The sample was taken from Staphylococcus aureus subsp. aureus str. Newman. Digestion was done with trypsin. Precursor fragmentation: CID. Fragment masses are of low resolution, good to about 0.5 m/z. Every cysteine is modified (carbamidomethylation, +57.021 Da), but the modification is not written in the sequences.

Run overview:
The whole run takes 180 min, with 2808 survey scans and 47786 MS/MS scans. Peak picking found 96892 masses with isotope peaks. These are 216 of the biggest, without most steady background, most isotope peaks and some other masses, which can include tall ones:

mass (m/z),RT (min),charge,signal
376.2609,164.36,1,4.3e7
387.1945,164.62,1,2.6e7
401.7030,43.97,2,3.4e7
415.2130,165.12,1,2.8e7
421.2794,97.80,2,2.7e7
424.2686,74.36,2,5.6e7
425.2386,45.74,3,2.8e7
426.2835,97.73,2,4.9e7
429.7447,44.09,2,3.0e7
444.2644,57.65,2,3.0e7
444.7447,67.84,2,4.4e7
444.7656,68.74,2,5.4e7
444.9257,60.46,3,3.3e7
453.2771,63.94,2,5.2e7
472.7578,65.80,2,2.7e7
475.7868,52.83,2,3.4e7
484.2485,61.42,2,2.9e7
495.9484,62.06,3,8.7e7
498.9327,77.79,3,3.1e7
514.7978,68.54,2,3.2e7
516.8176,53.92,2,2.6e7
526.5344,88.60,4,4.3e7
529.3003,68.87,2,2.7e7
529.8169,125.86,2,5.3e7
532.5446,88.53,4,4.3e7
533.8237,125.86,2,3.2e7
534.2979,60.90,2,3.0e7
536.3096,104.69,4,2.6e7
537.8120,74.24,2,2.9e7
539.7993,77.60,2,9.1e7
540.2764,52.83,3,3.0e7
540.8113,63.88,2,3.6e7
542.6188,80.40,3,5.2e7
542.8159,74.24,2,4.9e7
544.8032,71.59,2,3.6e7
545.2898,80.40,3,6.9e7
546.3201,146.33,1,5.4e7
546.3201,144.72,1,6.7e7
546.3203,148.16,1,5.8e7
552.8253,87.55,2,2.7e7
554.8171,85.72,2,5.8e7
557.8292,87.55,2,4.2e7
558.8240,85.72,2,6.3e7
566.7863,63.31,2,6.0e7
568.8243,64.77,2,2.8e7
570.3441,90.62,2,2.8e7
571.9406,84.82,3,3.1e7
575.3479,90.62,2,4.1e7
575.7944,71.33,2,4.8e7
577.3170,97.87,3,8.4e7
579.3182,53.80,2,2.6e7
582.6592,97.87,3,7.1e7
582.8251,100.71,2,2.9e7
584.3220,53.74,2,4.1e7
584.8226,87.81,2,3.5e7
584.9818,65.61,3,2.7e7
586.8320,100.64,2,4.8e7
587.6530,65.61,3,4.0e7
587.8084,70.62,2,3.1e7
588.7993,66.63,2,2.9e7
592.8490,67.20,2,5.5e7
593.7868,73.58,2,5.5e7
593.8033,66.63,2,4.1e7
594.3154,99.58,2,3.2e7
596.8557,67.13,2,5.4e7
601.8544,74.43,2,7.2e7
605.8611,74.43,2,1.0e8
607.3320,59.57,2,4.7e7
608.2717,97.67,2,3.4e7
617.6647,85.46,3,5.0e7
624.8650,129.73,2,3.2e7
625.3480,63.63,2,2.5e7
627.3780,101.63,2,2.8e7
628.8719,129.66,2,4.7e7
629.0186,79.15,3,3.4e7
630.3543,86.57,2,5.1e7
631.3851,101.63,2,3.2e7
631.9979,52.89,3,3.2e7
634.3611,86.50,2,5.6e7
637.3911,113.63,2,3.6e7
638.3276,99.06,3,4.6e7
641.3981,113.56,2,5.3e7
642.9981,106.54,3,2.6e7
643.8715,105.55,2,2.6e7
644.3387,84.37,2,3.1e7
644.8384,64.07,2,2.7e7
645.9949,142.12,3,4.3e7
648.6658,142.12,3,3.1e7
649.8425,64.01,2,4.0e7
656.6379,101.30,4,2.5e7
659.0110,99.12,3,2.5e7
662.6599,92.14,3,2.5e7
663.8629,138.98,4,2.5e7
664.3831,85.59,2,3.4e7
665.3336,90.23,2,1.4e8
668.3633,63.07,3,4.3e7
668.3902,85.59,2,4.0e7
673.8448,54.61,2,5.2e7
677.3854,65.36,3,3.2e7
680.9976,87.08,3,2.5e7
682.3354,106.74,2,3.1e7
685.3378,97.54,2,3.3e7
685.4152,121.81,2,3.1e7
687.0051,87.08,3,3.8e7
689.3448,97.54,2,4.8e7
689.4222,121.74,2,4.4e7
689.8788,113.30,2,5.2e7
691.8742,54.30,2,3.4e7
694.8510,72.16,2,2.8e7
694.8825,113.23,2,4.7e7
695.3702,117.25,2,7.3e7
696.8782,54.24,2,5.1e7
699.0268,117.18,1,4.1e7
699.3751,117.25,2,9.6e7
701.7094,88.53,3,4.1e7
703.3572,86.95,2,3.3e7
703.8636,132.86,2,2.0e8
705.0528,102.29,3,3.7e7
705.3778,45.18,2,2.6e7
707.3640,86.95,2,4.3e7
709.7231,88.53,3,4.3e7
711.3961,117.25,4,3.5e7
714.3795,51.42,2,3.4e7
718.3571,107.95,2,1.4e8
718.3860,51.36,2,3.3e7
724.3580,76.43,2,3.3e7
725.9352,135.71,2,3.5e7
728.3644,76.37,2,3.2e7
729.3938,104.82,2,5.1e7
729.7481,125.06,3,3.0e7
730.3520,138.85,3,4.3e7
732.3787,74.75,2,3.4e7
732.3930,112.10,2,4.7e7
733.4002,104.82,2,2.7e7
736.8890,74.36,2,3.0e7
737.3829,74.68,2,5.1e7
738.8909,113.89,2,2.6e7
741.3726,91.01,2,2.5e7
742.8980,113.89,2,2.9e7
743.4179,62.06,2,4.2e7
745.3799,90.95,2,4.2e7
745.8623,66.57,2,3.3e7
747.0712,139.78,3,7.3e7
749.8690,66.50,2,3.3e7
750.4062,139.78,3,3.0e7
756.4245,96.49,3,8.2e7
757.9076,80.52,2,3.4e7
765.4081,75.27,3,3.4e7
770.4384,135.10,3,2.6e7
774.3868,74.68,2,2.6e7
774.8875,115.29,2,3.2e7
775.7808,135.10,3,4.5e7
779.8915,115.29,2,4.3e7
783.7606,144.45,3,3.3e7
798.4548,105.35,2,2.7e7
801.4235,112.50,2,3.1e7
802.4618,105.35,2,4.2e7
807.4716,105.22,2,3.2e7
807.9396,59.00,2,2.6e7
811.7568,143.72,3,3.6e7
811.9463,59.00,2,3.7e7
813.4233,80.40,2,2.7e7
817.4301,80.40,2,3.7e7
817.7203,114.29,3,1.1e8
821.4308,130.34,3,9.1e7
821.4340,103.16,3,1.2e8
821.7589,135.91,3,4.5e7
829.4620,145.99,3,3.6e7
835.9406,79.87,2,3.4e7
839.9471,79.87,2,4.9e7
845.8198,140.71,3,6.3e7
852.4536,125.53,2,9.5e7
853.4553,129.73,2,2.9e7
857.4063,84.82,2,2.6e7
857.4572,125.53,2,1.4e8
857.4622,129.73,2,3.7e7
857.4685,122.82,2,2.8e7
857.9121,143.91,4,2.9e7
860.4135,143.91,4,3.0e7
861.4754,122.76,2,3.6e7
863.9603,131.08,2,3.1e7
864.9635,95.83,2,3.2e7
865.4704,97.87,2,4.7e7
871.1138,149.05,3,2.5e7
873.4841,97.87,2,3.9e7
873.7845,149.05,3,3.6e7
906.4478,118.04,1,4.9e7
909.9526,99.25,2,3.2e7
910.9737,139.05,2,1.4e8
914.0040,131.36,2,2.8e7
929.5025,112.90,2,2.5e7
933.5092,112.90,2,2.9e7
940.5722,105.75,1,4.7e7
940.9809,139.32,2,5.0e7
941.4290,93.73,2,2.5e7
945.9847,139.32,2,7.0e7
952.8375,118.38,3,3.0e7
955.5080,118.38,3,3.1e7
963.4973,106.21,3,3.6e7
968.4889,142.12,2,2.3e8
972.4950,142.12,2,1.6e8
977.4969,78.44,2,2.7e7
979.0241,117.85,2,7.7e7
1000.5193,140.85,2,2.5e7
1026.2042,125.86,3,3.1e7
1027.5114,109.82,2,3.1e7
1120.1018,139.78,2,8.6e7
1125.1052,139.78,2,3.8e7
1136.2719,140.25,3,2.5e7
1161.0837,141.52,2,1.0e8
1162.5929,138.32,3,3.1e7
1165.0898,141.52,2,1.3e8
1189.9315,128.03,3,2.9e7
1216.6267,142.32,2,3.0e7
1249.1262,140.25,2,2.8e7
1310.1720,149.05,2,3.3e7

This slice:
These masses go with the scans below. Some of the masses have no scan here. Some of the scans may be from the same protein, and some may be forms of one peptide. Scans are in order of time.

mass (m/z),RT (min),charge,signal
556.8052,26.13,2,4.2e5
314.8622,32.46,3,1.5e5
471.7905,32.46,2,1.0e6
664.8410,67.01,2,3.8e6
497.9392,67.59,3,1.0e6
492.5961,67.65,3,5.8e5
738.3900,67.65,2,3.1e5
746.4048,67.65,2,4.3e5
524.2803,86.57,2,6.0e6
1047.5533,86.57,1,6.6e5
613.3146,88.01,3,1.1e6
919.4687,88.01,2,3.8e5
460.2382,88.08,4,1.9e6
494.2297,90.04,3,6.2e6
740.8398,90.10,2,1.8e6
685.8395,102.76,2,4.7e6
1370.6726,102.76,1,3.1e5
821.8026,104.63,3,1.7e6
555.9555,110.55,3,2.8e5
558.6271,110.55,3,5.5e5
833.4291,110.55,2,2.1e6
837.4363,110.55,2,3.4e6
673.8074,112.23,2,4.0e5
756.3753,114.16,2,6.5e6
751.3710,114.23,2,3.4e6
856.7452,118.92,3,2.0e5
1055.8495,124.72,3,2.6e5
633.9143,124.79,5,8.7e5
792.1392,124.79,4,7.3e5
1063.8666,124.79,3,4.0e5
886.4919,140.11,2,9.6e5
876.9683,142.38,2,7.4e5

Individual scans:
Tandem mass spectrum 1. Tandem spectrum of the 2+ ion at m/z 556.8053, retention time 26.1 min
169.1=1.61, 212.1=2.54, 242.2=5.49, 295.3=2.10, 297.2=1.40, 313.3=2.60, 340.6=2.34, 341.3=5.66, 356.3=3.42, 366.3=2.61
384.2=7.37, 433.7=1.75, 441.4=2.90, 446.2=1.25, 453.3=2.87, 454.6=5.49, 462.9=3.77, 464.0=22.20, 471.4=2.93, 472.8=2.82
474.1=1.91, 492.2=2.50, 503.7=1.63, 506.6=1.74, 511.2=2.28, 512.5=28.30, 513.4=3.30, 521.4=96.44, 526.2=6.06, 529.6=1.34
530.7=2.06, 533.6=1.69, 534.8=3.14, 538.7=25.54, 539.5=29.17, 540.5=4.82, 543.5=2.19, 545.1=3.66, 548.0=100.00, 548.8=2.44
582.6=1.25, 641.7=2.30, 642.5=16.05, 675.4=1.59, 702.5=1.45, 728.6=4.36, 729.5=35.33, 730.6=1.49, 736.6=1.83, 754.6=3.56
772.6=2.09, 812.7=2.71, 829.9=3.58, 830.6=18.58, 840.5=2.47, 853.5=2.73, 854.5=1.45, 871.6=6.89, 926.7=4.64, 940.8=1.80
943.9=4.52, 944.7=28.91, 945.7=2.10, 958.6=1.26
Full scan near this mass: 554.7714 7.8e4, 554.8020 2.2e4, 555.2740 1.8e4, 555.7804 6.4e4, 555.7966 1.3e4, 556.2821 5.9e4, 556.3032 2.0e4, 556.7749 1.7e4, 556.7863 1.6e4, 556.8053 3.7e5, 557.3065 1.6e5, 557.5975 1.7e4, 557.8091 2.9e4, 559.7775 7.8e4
Assigned peaks:
* 242.2 = y2
* 341.3 = y3
* 356.3 = a4
* 366.3 = b4-H2O
* 384.2 = b4
* 453.3 = b5-H2O
* 454.6 = y4
* 464.0 = y9-H2O++
* 471.4 = b5
* 512.5 = y10-H2O++
* 521.4 = y10++
* 548.0 = precursor-H2O++
* 642.5 = y6
* 729.5 = y7
* 730.6 = y7 isotope
* 772.6 = b8
* 812.7 = y8-H2O
* 830.6 = y8
* 853.5 = b9-H2O
* 871.6 = b9
* 944.7 = y9
* 945.7 = y9 isotope
Candidate: APNTSSTIVSK[Label:13C(6)15N(2)] (0.99)
Source protein: Iron-sulfur cluster assembly SufBD family protein SAV0846 (SAV0846, Q99VF9)

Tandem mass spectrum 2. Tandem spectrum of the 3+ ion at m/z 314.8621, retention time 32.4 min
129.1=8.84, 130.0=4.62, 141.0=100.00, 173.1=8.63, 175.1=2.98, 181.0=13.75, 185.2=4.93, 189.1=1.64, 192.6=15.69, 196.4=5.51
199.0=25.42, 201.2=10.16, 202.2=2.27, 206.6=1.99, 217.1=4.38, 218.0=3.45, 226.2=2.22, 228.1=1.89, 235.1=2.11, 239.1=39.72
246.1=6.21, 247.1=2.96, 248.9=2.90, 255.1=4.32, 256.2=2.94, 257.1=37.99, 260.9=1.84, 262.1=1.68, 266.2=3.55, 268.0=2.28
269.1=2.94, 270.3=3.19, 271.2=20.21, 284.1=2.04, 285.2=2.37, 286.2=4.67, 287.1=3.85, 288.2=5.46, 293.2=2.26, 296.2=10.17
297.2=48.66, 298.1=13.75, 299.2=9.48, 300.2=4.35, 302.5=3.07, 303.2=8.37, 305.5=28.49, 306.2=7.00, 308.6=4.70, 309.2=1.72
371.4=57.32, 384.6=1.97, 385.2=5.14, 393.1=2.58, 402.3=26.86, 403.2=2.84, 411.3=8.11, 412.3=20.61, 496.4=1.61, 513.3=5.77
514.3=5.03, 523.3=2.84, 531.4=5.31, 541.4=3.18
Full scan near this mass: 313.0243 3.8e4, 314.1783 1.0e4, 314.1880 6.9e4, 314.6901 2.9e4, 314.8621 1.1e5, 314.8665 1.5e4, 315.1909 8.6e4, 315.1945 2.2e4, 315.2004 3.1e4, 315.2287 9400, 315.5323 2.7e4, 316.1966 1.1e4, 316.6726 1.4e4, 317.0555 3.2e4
Assigned peaks:
* 175.1 = y1
* 288.2 = y2
* 402.3 = y3
* 403.2 = y3 isotope
* 412.3 = b4
* 531.4 = y4
* 541.4 = b5
Candidate: KVAIENLR (0.98)
Source protein: ATP-dependent 6-phosphofructokinase (pfkA, A6QHN3)

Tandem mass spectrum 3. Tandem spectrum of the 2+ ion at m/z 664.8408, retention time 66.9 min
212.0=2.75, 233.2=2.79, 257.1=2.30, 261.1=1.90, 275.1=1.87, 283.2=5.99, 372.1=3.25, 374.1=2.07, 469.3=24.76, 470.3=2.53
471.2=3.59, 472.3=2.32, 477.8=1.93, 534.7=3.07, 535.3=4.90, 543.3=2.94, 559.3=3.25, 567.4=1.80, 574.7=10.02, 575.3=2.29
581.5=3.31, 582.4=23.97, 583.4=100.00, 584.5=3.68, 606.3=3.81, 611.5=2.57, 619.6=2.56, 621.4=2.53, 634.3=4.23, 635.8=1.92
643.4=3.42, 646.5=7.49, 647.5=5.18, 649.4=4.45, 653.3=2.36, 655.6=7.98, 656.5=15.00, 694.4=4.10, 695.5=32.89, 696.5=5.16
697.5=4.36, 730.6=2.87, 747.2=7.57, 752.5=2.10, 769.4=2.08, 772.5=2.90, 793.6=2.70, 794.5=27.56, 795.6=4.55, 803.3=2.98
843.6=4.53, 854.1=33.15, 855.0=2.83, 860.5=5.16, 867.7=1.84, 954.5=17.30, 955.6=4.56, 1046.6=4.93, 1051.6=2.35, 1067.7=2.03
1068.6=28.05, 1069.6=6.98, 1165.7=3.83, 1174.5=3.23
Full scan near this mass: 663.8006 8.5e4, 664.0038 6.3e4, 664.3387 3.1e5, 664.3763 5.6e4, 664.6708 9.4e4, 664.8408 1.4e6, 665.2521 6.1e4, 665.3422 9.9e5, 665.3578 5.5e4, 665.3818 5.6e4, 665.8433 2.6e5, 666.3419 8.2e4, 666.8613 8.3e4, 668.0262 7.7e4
Assigned peaks:
* 233.2 = a2
* 261.1 = b2
* 283.2 = y3
* 469.3 = y5
* 470.3 = y5 isotope
* 535.3 = b4
* 582.4 = y6
* 583.4 = y11++
* 606.3 = a5
* 634.3 = b5
* 695.5 = y7
* 696.5 = y7 isotope
* 794.5 = y8
* 795.6 = y8 isotope
* 860.5 = b7
* 954.5 = y9
* 955.6 = y9 isotope
* 1046.6 = b9
* 1051.6 = y10-NH3
* 1068.6 = y10
* 1069.6 = y10 isotope
* 1165.7 = y11
* 1174.5 = b11
Candidate: YPNCVLLGEGAK[Label:13C(6)15N(2)] (0.99)
Source protein: Iron-sulfur cluster assembly SufBD family protein SAV0846 (SAV0846, Q99VF9)

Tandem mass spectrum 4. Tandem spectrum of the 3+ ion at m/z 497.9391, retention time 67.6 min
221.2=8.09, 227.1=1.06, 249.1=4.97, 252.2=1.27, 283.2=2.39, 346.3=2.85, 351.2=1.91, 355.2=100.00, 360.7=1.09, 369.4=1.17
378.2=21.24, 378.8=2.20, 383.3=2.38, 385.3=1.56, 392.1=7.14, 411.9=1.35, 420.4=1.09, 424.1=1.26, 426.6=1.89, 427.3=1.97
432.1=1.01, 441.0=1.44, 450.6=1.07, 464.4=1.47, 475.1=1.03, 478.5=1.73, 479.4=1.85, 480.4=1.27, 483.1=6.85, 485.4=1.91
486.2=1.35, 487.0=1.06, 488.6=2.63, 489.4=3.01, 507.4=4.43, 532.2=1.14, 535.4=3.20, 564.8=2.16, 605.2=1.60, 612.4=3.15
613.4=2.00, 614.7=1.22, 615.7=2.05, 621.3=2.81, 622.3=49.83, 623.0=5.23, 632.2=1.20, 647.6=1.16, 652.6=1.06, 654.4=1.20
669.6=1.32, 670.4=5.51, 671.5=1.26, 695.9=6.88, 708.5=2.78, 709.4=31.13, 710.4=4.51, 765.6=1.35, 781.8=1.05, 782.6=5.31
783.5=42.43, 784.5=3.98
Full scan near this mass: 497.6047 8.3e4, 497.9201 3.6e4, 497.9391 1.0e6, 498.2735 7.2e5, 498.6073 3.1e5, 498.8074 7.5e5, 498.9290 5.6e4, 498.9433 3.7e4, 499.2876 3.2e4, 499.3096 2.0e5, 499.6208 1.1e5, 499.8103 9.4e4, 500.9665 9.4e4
Assigned peaks:
* 221.2 = a2
* 249.1 = b2
* 283.2 = y2
* 355.2 = y6++
* 564.8 = y10++
* 612.4 = y5
* 622.3 = y11++
* 670.4 = b6
* 671.5 = b6 isotope
* 695.9 = y12++
* 709.4 = y6
* 710.4 = y6 isotope
* 783.5 = b7
* 784.5 = b7 isotope
Candidate: TFDK[Label:13C(6)15N(2)]LGIPEAEQK[Label:13C(6)15N(2)] (0.99)
Source protein: Iron-sulfur cluster assembly SufBD family protein SAV0846 (SAV0846, Q99VF9)

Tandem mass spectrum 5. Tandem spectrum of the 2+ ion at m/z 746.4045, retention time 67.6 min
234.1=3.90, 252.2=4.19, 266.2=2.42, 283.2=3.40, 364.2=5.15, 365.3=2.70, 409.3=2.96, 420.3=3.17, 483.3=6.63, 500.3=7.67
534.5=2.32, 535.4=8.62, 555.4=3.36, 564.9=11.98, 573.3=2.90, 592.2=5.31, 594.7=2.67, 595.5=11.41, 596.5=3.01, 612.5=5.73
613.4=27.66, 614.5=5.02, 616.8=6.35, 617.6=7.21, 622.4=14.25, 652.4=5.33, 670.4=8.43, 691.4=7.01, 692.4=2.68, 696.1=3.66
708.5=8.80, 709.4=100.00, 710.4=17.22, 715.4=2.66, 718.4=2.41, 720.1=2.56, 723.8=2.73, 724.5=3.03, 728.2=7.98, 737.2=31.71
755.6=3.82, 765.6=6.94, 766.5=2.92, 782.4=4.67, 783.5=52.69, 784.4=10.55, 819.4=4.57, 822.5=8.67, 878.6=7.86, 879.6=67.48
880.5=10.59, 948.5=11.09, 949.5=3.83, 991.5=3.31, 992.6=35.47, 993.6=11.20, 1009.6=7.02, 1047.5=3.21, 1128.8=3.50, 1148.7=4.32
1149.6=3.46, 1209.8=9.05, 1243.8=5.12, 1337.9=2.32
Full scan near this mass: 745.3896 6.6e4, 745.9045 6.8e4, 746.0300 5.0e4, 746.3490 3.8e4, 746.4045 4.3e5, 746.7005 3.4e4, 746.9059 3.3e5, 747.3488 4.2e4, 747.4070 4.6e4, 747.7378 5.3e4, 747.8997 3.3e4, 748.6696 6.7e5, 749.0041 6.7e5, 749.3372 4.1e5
Same neutral mass as scan 4, at another charge and at about the same time. Recurring here: that scan's b6, b7, y2, y6, y10++, y11++ and y12++.
Assigned peaks:
* 266.2 = y2-NH3
* 283.2 = y2
* 364.2 = b3
* 500.3 = b4
* 564.9 = y10++
* 595.5 = b5-H2O
* 613.4 = b5
* 614.5 = b5 isotope
* 622.4 = y11++
* 652.4 = b6-H2O
* 670.4 = b6
* 691.4 = y6-H2O
* 696.1 = y12++
* 709.4 = y6
* 710.4 = y6 isotope
* 737.2 = precursor-H2O++
* 755.6 = a7
* 765.6 = b7-H2O
* 783.5 = b7
* 784.4 = b7 isotope
* 822.5 = y7
* 879.6 = y8
* 991.5 = b9-H2O
* 992.6 = y9
* 993.6 = y9 isotope
* 1009.6 = b9
* 1128.8 = y10
* 1209.8 = b11
* 1243.8 = y11
* 1337.9 = b12
Candidate: TFDK[Label:13C(6)15N(2)]LGIPEAEQK[Label:13C(6)15N(2)] (0.99)
Source protein: Iron-sulfur cluster assembly SufBD family protein SAV0846 (SAV0846, Q99VF9)

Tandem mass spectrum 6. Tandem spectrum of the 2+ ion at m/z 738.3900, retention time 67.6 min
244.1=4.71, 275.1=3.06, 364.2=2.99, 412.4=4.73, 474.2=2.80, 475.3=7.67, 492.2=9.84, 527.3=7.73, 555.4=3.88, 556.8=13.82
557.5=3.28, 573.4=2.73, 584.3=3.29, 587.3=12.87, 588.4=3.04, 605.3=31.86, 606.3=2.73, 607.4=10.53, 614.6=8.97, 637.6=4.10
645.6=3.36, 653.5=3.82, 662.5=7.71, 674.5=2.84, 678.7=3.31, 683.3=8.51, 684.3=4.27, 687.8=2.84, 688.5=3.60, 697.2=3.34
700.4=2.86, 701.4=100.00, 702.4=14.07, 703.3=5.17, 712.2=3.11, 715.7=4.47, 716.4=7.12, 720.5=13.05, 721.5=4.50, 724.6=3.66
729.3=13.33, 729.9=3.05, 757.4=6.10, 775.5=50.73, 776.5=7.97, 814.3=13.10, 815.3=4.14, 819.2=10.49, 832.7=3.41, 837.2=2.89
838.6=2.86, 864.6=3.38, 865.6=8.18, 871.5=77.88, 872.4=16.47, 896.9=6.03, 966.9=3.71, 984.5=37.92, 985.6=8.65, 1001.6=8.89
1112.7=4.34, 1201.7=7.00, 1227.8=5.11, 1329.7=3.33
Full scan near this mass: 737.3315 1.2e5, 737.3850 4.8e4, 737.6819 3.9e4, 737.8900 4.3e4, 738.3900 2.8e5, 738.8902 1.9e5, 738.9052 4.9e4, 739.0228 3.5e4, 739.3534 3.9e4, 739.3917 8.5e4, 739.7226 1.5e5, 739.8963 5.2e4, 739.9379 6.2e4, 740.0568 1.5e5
Relative to scan 5, the neutral mass is about 16.03 Da lighter. Recurring here: scan 5's b3. Moved by the same mass, divided by the ion's charge: that scan's y10 to 1112.7, y10++ to 556.8, y11 to 1227.8, y11++ to 614.6.
Assigned peaks:
* 275.1 = y2
* 364.2 = b3
* 474.2 = b4-H2O
* 492.2 = b4
* 556.8 = y10++
* 587.3 = b5-H2O or y5-NH3
* 605.3 = b5
* 606.3 = b5 isotope
* 614.6 = y11++
* 683.3 = y6-H2O
* 701.4 = y6
* 702.4 = y6 isotope
* 729.3 = precursor-H2O++
* 757.4 = b7-H2O
* 775.5 = b7
* 776.5 = b7 isotope
* 814.3 = y7
* 815.3 = y7 isotope
* 871.5 = y8
* 984.5 = y9
* 985.6 = y9 isotope
* 1001.6 = b9
* 1112.7 = y10
* 1201.7 = b11
* 1227.8 = y11
* 1329.7 = b12
Candidate: TFDKLGIPEAEQK (0.99)
Source protein: Iron-sulfur cluster assembly SufBD family protein SAV0846 (SAV0846, Q99VF9)

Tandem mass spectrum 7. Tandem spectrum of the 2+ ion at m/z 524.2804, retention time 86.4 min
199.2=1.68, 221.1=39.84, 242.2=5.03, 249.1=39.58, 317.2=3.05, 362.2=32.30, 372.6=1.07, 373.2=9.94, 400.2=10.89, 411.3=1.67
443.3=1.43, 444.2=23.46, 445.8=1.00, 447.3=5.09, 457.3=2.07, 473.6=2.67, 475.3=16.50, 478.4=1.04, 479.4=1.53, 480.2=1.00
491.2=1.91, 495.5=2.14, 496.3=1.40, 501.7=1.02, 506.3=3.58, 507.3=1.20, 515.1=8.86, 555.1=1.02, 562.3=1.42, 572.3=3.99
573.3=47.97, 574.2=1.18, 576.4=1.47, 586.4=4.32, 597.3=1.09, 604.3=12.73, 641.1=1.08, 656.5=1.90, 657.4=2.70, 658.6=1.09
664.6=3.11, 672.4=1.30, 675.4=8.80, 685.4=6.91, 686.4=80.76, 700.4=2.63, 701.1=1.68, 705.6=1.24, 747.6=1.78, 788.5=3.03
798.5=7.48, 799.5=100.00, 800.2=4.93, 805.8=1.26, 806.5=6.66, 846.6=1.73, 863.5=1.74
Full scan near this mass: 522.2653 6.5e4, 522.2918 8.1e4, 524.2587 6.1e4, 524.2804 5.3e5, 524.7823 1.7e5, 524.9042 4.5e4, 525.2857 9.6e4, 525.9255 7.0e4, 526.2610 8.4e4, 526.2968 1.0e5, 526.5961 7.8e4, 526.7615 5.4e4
Assigned peaks:
* 221.1 = a2
* 242.2 = y2
* 249.1 = b2
* 362.2 = b3
* 373.2 = y3
* 400.2 = y7++
* 444.2 = y4
* 447.3 = a4
* 457.3 = b4-H2O
* 475.3 = b4
* 515.1 = precursor-H2O++
* 573.3 = y5
* 574.2 = y5 isotope
* 586.4 = b5-H2O
* 604.3 = b5
* 657.4 = b6-H2O
* 658.6 = b6-H2O isotope
* 675.4 = b6
* 686.4 = y6
* 788.5 = b7-H2O
* 799.5 = y7
* 806.5 = b7
Candidate: TFIIEAMGR[Label:13C(6)15N(4)] (0.99)
Source protein: ATP-dependent 6-phosphofructokinase (pfkA, A6QHN3)

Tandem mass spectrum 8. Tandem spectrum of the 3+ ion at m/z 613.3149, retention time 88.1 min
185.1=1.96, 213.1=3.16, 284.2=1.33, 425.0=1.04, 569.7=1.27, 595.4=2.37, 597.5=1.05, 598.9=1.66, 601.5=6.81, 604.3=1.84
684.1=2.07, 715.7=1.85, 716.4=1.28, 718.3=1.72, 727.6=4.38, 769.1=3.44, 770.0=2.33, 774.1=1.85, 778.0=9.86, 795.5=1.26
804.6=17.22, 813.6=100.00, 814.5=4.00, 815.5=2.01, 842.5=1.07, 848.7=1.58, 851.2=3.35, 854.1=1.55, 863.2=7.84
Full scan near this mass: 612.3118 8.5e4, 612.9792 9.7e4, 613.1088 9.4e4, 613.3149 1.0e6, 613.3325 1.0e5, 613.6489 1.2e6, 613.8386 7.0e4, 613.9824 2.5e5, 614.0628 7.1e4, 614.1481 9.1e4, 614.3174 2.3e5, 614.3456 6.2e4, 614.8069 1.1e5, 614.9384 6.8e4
Assigned peaks:
* 213.1 = b2
* 684.1 = y11++
* 727.6 = y12++
* 769.1 = y13-H2O++
* 778.0 = y13++
* 804.6 = y14-H2O++
* 813.6 = y14++
Candidate: IVATSFDEIFDGK[Label:13C(6)15N(2)]DHK[Label:13C(6)15N(2)] (0.99)
Source protein: ATP-dependent 6-phosphofructokinase (pfkA, A6QHN3)

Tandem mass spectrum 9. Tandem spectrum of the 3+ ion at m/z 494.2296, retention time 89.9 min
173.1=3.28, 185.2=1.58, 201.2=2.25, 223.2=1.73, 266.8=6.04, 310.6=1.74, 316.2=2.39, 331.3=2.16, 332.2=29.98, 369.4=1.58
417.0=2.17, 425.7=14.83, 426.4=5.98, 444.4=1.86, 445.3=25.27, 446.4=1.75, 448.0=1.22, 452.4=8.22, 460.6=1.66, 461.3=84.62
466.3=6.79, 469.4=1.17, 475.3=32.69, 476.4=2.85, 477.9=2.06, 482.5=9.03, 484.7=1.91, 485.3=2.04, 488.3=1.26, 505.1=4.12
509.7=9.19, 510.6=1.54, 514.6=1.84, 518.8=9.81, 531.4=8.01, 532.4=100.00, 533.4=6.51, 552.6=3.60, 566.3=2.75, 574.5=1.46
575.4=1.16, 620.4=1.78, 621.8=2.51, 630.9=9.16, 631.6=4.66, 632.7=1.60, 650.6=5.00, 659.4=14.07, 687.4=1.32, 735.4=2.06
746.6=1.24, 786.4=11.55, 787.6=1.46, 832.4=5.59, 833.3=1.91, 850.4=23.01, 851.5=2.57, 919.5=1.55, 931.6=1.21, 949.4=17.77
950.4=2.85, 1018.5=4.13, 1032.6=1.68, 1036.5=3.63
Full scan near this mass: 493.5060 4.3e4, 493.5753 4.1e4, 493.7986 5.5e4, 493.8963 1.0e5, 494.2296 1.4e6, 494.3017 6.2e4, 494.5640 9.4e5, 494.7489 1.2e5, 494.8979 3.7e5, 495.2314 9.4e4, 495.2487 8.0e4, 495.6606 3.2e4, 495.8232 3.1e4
Assigned peaks:
* 266.8 = y4++
* 316.2 = y5++
* 332.2 = y2
* 425.7 = b7++
* 445.3 = y3
* 446.4 = y3 isotope
* 466.3 = b8-H2O++
* 475.3 = b8++
* 509.7 = b9-H2O++
* 518.8 = b9++
* 532.4 = y4
* 533.4 = y4 isotope
* 566.3 = b10-H2O++
* 621.8 = y10-H2O++
* 630.9 = y10++
* 659.4 = y11++
* 735.4 = b6
* 832.4 = b7-H2O
* 833.3 = b7-H2O isotope
* 850.4 = b7
* 851.5 = b7 isotope
* 949.4 = b8
* 950.4 = b8 isotope
* 1018.5 = b9-H2O
* 1036.5 = b9
Candidate: YGFHDDDVSIFR[Label:13C(6)15N(4)] (0.99)
Source protein: Iron-sulfur cluster assembly SufBD family protein SAV0846 (SAV0846, Q99VF9)

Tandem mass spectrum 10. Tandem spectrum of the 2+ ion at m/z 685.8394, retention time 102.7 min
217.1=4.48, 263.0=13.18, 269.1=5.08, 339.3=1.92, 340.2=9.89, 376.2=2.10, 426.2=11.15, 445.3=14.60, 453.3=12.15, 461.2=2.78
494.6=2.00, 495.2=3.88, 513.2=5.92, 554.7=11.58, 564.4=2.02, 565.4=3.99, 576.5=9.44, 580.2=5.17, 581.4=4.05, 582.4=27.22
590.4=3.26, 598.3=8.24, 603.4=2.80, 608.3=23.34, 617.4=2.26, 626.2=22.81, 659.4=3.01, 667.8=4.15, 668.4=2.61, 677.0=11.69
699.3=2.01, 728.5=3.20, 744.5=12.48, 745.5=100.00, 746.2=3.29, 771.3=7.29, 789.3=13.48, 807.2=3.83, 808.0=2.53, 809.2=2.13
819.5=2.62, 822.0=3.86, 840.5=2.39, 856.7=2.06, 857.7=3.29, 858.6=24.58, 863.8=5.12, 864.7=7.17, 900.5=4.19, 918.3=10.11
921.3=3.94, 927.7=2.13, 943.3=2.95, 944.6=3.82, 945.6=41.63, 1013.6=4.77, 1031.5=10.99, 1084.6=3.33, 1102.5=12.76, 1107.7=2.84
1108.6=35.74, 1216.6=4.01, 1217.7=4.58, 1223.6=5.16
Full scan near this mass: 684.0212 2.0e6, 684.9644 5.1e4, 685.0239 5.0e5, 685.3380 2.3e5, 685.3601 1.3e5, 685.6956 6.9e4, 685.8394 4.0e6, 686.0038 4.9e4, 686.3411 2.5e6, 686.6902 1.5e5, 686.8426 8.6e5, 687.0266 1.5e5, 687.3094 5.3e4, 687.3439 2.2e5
Assigned peaks:
* 263.0 = b2
* 269.1 = y2
* 340.2 = y3
* 426.2 = b3
* 453.3 = y4
* 495.2 = b4-H2O
* 513.2 = b4
* 554.7 = y9++
* 564.4 = y5-H2O
* 565.4 = y5-NH3
* 582.4 = y5
* 598.3 = a5
* 608.3 = b5-H2O
* 626.2 = b5
* 677.0 = precursor-H2O++
* 745.5 = y6
* 771.3 = b6-H2O
* 789.3 = b6
* 840.5 = y7-H2O
* 858.6 = y7
* 900.5 = b7-H2O
* 918.3 = b7
* 945.6 = y8
* 1013.6 = b8-H2O
* 1031.5 = b8
* 1084.6 = b9-H2O
* 1102.5 = b9
* 1108.6 = y9
* 1216.6 = b10
* 1223.6 = y10
Candidate: FDYSLYELANK[Label:13C(6)15N(2)] (0.99)
Source protein: ATP-dependent 6-phosphofructokinase (pfkA, A6QHN3)

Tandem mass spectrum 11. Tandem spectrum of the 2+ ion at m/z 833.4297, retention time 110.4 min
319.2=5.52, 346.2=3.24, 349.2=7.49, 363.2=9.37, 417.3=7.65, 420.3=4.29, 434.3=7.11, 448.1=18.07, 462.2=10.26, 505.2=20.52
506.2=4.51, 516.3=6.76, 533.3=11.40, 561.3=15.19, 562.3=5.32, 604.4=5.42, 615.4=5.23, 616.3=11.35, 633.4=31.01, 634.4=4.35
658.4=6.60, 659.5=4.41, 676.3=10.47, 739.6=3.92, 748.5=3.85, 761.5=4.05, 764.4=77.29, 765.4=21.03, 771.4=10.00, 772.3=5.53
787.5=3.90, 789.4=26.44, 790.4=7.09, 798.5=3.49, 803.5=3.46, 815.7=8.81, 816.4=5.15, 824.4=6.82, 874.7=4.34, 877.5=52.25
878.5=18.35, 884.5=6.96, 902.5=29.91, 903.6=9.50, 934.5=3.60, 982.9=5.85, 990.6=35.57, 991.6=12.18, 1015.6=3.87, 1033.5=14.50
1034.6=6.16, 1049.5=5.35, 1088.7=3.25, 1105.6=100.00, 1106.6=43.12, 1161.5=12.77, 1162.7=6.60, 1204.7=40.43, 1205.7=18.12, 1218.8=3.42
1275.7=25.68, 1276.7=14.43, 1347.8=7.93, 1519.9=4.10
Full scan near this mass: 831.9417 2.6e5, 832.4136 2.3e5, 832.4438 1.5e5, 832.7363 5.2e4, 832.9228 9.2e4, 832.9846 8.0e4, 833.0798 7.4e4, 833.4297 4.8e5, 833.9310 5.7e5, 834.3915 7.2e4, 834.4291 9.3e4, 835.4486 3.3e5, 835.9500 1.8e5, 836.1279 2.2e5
Assigned peaks:
* 319.2 = y3
* 363.2 = a4
* 434.3 = a5
* 448.1 = y4
* 462.2 = b5
* 505.2 = y5
* 506.2 = y5 isotope
* 533.3 = a6
* 561.3 = b6
* 562.3 = b6 isotope
* 615.4 = y6-H2O
* 616.3 = y6-NH3
* 633.4 = y6
* 634.4 = y6 isotope
* 658.4 = b7-H2O
* 676.3 = b7
* 748.5 = y14++
* 761.5 = a8
* 764.4 = y7
* 765.4 = y7 isotope
* 771.4 = b8-H2O
* 772.3 = b8-H2O isotope
* 789.4 = b8
* 790.4 = b8 isotope
* 824.4 = precursor-H2O++
* 877.5 = y8
* 878.5 = y8 isotope
* 884.5 = b9-H2O
* 902.5 = b9
* 903.6 = b9 isotope
* 990.6 = y9
* 991.6 = y9 isotope
* 1015.6 = b10-H2O
* 1033.5 = b10
* 1034.6 = b10 isotope
* 1105.6 = y10
* 1106.6 = y10 isotope
* 1161.5 = b11
* 1162.7 = b11 isotope
* 1204.7 = y11
* 1205.7 = y11 isotope
* 1218.8 = b12
* 1275.7 = y12
* 1276.7 = y12 isotope
* 1347.8 = b13
* 1519.9 = b15
Candidate: LGGYAVDLLMQGETAK (0.99)
Source protein: ATP-dependent 6-phosphofructokinase (pfkA, A6QHN3)

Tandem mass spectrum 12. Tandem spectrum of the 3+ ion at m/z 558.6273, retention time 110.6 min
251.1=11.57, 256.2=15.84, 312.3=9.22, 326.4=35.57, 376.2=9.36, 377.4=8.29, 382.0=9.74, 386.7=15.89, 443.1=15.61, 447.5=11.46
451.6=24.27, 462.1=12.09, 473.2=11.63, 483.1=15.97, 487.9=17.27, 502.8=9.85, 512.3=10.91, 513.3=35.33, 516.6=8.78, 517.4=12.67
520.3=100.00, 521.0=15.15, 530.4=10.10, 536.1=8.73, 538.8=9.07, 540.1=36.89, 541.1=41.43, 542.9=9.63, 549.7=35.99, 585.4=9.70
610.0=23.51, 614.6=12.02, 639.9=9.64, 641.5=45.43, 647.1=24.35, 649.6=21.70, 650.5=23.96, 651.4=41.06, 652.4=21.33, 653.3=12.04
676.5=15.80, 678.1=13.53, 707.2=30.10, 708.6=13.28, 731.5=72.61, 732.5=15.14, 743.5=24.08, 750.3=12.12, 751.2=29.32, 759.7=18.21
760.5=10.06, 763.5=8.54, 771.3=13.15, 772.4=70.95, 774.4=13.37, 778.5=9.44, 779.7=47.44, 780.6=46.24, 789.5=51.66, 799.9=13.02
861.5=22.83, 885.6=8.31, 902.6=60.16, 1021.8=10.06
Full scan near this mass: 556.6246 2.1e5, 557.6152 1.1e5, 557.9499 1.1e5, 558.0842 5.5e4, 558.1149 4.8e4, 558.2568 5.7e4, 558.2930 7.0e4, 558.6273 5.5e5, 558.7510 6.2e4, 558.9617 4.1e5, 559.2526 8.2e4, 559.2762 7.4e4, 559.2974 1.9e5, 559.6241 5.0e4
Compared with scan 11, this peptide measures about 8.02 Da heavier. The peaks in common include scan 11's b7, b8 and b9. Moved by the same mass: scan 11's y5 to 513.3, y6 to 641.5, y7 to 772.4, y8 to 885.6.
Assigned peaks:
* 513.3 = y5
* 517.4 = b10++
* 610.0 = b12++
* 641.5 = y6
* 676.5 = b7
* 772.4 = y7
* 789.5 = b8
* 885.6 = y8
* 902.6 = b9
Candidate: LGGYAVDLLMQGETAK[Label:13C(6)15N(2)] (0.90)
Source protein: ATP-dependent 6-phosphofructokinase (pfkA, A6QHN3)

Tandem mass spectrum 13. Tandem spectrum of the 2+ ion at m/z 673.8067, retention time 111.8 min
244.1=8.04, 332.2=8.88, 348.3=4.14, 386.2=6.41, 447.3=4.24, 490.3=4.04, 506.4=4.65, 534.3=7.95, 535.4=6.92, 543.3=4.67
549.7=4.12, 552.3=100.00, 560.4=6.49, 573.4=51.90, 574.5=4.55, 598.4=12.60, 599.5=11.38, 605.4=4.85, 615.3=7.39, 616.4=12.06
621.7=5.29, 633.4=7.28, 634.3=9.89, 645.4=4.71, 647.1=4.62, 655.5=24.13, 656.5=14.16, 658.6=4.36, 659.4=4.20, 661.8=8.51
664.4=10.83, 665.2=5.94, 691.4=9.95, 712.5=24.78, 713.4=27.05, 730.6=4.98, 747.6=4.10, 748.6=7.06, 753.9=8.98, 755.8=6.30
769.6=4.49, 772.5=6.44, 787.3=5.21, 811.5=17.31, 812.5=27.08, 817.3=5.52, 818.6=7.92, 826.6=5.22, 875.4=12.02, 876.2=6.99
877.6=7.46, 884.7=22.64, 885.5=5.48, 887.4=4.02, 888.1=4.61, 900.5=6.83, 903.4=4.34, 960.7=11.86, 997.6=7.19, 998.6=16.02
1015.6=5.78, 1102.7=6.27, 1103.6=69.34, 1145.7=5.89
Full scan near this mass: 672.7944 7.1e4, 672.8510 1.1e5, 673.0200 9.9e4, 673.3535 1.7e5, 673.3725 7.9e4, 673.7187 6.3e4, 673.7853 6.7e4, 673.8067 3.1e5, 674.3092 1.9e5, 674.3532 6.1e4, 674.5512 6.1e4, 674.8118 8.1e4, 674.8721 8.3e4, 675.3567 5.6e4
Assigned peaks:
* 244.1 = b2
* 332.2 = y2
* 447.3 = y3
* 552.3 = y8++
* 560.4 = y4
* 691.4 = y5
* 787.3 = b6
* 877.6 = y6
* 900.5 = b7
* 997.6 = b8-H2O
* 1015.6 = b8
* 1103.6 = y8
Candidate: NEPEWMLDFR[Label:13C(6)15N(4)] (0.99)
Source protein: Iron-sulfur cluster assembly SufBD family protein SAV0846 (SAV0846, Q99VF9)

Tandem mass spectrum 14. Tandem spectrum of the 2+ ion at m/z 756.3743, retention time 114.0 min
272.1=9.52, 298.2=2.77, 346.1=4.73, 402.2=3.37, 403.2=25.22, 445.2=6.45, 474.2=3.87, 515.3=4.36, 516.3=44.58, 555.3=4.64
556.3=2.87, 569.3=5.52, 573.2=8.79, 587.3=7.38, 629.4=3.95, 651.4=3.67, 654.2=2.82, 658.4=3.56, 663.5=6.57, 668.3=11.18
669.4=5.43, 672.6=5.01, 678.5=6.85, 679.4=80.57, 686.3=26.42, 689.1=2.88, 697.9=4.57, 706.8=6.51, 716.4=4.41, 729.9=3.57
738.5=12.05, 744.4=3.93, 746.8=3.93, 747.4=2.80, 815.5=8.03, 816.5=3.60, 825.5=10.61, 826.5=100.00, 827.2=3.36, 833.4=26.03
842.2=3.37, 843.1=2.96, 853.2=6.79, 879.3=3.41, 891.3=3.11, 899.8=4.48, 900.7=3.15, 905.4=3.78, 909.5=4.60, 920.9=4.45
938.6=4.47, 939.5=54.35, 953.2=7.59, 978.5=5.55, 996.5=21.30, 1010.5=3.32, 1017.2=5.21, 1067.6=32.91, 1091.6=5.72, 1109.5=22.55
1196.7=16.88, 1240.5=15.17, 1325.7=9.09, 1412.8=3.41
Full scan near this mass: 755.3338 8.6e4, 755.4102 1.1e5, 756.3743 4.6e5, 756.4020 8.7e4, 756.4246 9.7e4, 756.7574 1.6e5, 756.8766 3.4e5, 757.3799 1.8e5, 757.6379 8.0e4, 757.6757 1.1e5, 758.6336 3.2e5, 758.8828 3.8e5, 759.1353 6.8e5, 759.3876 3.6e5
Assigned peaks:
* 272.1 = y2
* 298.2 = b3-H2O
* 403.2 = y3
* 445.2 = b4
* 516.3 = y4
* 555.3 = b5-H2O
* 573.2 = b5
* 658.4 = a6
* 663.5 = y10++
* 668.3 = b6-H2O
* 679.4 = y5
* 686.3 = b6
* 747.4 = precursor-H2O++
* 815.5 = b7-H2O
* 826.5 = y6
* 833.4 = b7
* 939.5 = y7
* 978.5 = b8-H2O
* 996.5 = b8
* 1067.6 = y8
* 1091.6 = b9-H2O
* 1109.5 = b9
* 1196.7 = y9
* 1240.5 = b10
* 1325.7 = y10
* 1412.8 = y11
Candidate: VSEEQLFYLMSR[Label:13C(6)15N(4)] (0.99)
Source protein: Iron-sulfur cluster assembly SufBD family protein SAV0846 (SAV0846, Q99VF9)

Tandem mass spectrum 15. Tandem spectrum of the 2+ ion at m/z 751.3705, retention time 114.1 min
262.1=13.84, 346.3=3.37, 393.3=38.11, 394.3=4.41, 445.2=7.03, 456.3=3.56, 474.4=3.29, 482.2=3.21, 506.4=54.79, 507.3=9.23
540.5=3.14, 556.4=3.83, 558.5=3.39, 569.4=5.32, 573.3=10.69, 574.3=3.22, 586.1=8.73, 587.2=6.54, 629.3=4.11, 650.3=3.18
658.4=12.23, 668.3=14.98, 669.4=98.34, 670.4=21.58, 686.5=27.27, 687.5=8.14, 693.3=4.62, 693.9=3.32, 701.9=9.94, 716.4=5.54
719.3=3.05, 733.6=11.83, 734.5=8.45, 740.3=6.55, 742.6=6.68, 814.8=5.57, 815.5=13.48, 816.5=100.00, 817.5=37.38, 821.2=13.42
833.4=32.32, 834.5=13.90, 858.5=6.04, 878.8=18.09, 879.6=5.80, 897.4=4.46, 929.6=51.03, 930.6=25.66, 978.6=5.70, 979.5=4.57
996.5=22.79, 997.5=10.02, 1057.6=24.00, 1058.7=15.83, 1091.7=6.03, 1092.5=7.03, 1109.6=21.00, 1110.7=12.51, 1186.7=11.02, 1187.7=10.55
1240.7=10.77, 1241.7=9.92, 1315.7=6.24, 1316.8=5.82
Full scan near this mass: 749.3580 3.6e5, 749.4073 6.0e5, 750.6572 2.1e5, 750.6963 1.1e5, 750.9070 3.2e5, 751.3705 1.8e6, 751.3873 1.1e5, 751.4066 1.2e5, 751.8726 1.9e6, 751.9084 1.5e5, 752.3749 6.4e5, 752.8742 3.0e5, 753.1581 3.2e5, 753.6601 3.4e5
Relative to scan 14, the neutral mass is about 10.01 Da lighter. The peaks in common include scan 14's b4, b5, b6, b7, b8, b9 and b10. Shifted by that mass: that scan's y2 to 262.1, y3 to 393.3, y4 to 506.4, y5 to 669.4, y6 to 816.5.
Assigned peaks:
* 262.1 = y2
* 393.3 = y3
* 394.3 = y3 isotope
* 445.2 = b4
* 456.3 = y7-H2O++
* 506.4 = y4
* 507.3 = y4 isotope
* 556.4 = b5-NH3
* 573.3 = b5
* 574.3 = b5 isotope
* 658.4 = y10++ or a6
* 668.3 = b6-H2O
* 669.4 = y5
* 670.4 = y5 isotope
* 686.5 = b6
* 687.5 = b6 isotope
* 701.9 = y11++
* 742.6 = precursor-H2O++
* 815.5 = b7-H2O
* 816.5 = y6
* 817.5 = y6 isotope
* 833.4 = b7
* 834.5 = b7 isotope
* 929.6 = y7
* 930.6 = y7 isotope
* 978.6 = b8-H2O
* 996.5 = b8
* 997.5 = b8 isotope
* 1057.6 = y8
* 1058.7 = y8 isotope
* 1091.7 = b9-H2O
* 1092.5 = b9-NH3
* 1109.6 = b9
* 1110.7 = b9 isotope
* 1186.7 = y9
* 1240.7 = b10
* 1241.7 = b10 isotope
* 1315.7 = y10
* 1316.8 = y10 isotope
Candidate: VSEEQLFYLMSR (0.99)
Source protein: Iron-sulfur cluster assembly SufBD family protein SAV0846 (SAV0846, Q99VF9)

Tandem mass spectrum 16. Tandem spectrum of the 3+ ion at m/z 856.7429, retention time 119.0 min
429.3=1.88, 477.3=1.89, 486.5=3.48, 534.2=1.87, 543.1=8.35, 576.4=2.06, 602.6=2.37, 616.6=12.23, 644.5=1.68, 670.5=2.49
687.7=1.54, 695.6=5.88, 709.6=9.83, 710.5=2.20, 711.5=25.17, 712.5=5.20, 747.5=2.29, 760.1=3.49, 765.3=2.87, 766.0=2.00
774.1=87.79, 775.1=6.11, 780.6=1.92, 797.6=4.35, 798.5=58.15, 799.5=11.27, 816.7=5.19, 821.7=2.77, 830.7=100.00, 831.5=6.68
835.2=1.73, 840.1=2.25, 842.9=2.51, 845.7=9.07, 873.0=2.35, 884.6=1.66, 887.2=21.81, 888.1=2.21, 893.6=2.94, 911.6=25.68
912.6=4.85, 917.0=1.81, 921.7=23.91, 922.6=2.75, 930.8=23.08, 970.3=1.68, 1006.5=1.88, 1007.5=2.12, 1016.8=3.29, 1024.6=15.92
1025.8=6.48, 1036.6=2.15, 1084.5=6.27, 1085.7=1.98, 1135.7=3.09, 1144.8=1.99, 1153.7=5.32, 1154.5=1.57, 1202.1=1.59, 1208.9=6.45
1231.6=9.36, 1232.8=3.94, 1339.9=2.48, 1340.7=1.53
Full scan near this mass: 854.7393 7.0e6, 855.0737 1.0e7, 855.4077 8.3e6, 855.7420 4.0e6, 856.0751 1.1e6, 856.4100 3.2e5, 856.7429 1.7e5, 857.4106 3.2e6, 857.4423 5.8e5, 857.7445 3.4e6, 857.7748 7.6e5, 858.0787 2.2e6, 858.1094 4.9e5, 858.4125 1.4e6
Assigned peaks: no ion series assigned
Candidate: unknown

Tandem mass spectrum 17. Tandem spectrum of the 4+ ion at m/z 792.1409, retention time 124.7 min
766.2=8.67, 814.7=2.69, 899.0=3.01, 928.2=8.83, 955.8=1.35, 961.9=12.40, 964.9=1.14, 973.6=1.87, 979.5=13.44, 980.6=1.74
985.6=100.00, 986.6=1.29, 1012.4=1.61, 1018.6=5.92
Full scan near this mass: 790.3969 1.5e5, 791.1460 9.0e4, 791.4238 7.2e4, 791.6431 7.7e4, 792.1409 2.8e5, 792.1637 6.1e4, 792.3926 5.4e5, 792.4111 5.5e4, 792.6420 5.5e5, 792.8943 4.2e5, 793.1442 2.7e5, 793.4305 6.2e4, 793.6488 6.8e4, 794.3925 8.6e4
Assigned peaks:
* 814.7 = y13++
* 899.0 = y22+++
* 928.2 = y23+++
* 961.9 = y24+++
* 985.6 = y25+++
Candidate: IVATSFDEIFDGKDHKFDYSLYELANK (0.90)
Source protein: ATP-dependent 6-phosphofructokinase (pfkA, A6QHN3)

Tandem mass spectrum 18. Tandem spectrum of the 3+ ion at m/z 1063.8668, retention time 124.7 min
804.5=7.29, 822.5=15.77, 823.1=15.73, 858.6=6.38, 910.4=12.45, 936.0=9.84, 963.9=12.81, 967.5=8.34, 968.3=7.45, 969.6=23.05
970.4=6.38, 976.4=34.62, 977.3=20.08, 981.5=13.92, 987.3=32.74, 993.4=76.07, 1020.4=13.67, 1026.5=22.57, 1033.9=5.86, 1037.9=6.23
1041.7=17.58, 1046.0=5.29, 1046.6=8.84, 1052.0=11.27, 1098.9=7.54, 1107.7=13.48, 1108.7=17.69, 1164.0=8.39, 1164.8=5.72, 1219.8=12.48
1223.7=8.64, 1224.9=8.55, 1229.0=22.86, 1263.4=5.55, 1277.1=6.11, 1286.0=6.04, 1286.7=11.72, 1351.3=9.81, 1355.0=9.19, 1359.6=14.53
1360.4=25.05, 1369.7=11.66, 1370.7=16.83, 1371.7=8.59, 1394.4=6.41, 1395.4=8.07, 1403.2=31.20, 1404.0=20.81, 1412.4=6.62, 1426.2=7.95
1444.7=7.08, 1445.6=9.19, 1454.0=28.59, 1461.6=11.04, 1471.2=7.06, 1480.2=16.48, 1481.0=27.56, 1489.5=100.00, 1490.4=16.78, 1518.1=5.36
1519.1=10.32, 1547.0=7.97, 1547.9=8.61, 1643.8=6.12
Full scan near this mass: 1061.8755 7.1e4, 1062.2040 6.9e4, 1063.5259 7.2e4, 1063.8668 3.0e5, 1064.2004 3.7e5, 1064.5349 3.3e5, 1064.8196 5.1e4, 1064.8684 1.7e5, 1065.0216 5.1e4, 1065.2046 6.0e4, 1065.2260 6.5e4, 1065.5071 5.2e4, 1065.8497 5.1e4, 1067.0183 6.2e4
Against scan 17, this peptide measures about 24.04 Da heavier. Moved by the same mass, divided by the ion's charge: that scan's y23+++ to 936.0, y24+++ to 969.6, y25+++ to 993.4.
Assigned peaks:
* 822.5 = y13++
* 858.6 = y7
* 910.4 = b16++
* 936.0 = y23+++
* 969.6 = y24+++
* 976.4 = b9 or y16++
* 987.3 = y25-H2O+++
* 993.4 = y25+++
* 1026.5 = y26+++
* 1041.7 = b18++
* 1107.7 = y18++
* 1108.7 = y9
* 1164.0 = y19++
* 1219.8 = y20-H2O++
* 1223.7 = y10
* 1229.0 = y20++
* 1277.1 = y21-H2O++
* 1359.6 = y22++
* 1370.7 = y11
* 1371.7 = y11 isotope
* 1394.4 = y23-H2O++
* 1403.2 = y23++
* 1444.7 = y24-H2O++
* 1454.0 = y24++
* 1461.6 = b25++
* 1489.5 = y25++
* 1547.0 = b14
* 1547.9 = b14 isotope
* 1643.8 = y13
Candidate: IVATSFDEIFDGK[Label:13C(6)15N(2)]DHK[Label:13C(6)15N(2)]FDYSLYELANK[Label:13C(6)15N(2)] (0.99)
Source protein: ATP-dependent 6-phosphofructokinase (pfkA, A6QHN3)

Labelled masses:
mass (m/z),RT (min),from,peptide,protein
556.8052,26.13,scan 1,APNTSSTIVSK[Label:13C(6)15N(2)],SAV0846
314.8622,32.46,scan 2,KVAIENLR,pfkA
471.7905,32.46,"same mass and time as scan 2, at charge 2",KVAIENLR,pfkA
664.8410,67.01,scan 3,YPNCVLLGEGAK[Label:13C(6)15N(2)],SAV0846
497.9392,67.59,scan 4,TFDK[Label:13C(6)15N(2)]LGIPEAEQK[Label:13C(6)15N(2)],SAV0846
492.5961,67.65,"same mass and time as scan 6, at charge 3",TFDKLGIPEAEQK,SAV0846
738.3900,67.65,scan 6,TFDKLGIPEAEQK,SAV0846
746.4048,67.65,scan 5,TFDK[Label:13C(6)15N(2)]LGIPEAEQK[Label:13C(6)15N(2)],SAV0846
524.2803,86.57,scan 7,TFIIEAMGR[Label:13C(6)15N(4)],pfkA
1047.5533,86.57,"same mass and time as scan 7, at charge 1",TFIIEAMGR[Label:13C(6)15N(4)],pfkA
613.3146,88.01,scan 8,IVATSFDEIFDGK[Label:13C(6)15N(2)]DHK[Label:13C(6)15N(2)],pfkA
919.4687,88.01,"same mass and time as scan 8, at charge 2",IVATSFDEIFDGK[Label:13C(6)15N(2)]DHK[Label:13C(6)15N(2)],pfkA
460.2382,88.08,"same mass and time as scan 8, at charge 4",IVATSFDEIFDGK[Label:13C(6)15N(2)]DHK[Label:13C(6)15N(2)],pfkA
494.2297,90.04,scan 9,YGFHDDDVSIFR[Label:13C(6)15N(4)],SAV0846
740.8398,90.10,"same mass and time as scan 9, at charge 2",YGFHDDDVSIFR[Label:13C(6)15N(4)],SAV0846
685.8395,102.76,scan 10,FDYSLYELANK[Label:13C(6)15N(2)],pfkA
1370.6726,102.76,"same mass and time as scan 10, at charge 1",FDYSLYELANK[Label:13C(6)15N(2)],pfkA
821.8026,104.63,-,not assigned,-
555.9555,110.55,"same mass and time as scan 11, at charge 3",LGGYAVDLLMQGETAK,pfkA
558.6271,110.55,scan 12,LGGYAVDLLMQGETAK[Label:13C(6)15N(2)],pfkA
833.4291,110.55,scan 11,LGGYAVDLLMQGETAK,pfkA
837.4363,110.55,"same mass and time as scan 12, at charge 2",LGGYAVDLLMQGETAK[Label:13C(6)15N(2)],pfkA
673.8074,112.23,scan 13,NEPEWMLDFR[Label:13C(6)15N(4)],SAV0846
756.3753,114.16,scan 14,VSEEQLFYLMSR[Label:13C(6)15N(4)],SAV0846
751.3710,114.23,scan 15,VSEEQLFYLMSR,SAV0846
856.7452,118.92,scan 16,not assigned,-
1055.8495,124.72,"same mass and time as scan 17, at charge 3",IVATSFDEIFDGKDHKFDYSLYELANK,pfkA
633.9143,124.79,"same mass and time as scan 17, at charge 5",IVATSFDEIFDGKDHKFDYSLYELANK,pfkA
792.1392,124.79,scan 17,IVATSFDEIFDGKDHKFDYSLYELANK,pfkA
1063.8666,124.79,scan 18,IVATSFDEIFDGK[Label:13C(6)15N(2)]DHK[Label:13C(6)15N(2)]FDYSLYELANK[Label:13C(6)15N(2)],pfkA
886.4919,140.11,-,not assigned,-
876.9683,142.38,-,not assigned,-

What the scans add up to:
- Scans 1, 3, 4, 5, 6, 9, 13, 14 and 15: 6 peptides of Iron-sulfur cluster assembly SufBD family protein SAV0846 (SAV0846, Q99VF9). These scans cover residues 13-24, 42-51, 102-114, 299-310, 335-345 and 410-421 of its 465 residues.
- Scans 2, 7, 8, 10, 11, 12, 17 and 18: 6 peptides of ATP-dependent 6-phosphofructokinase (pfkA, A6QHN3). These scans cover residues 83-90, 165-173, 269-284 and 293-319 of its 322 residues.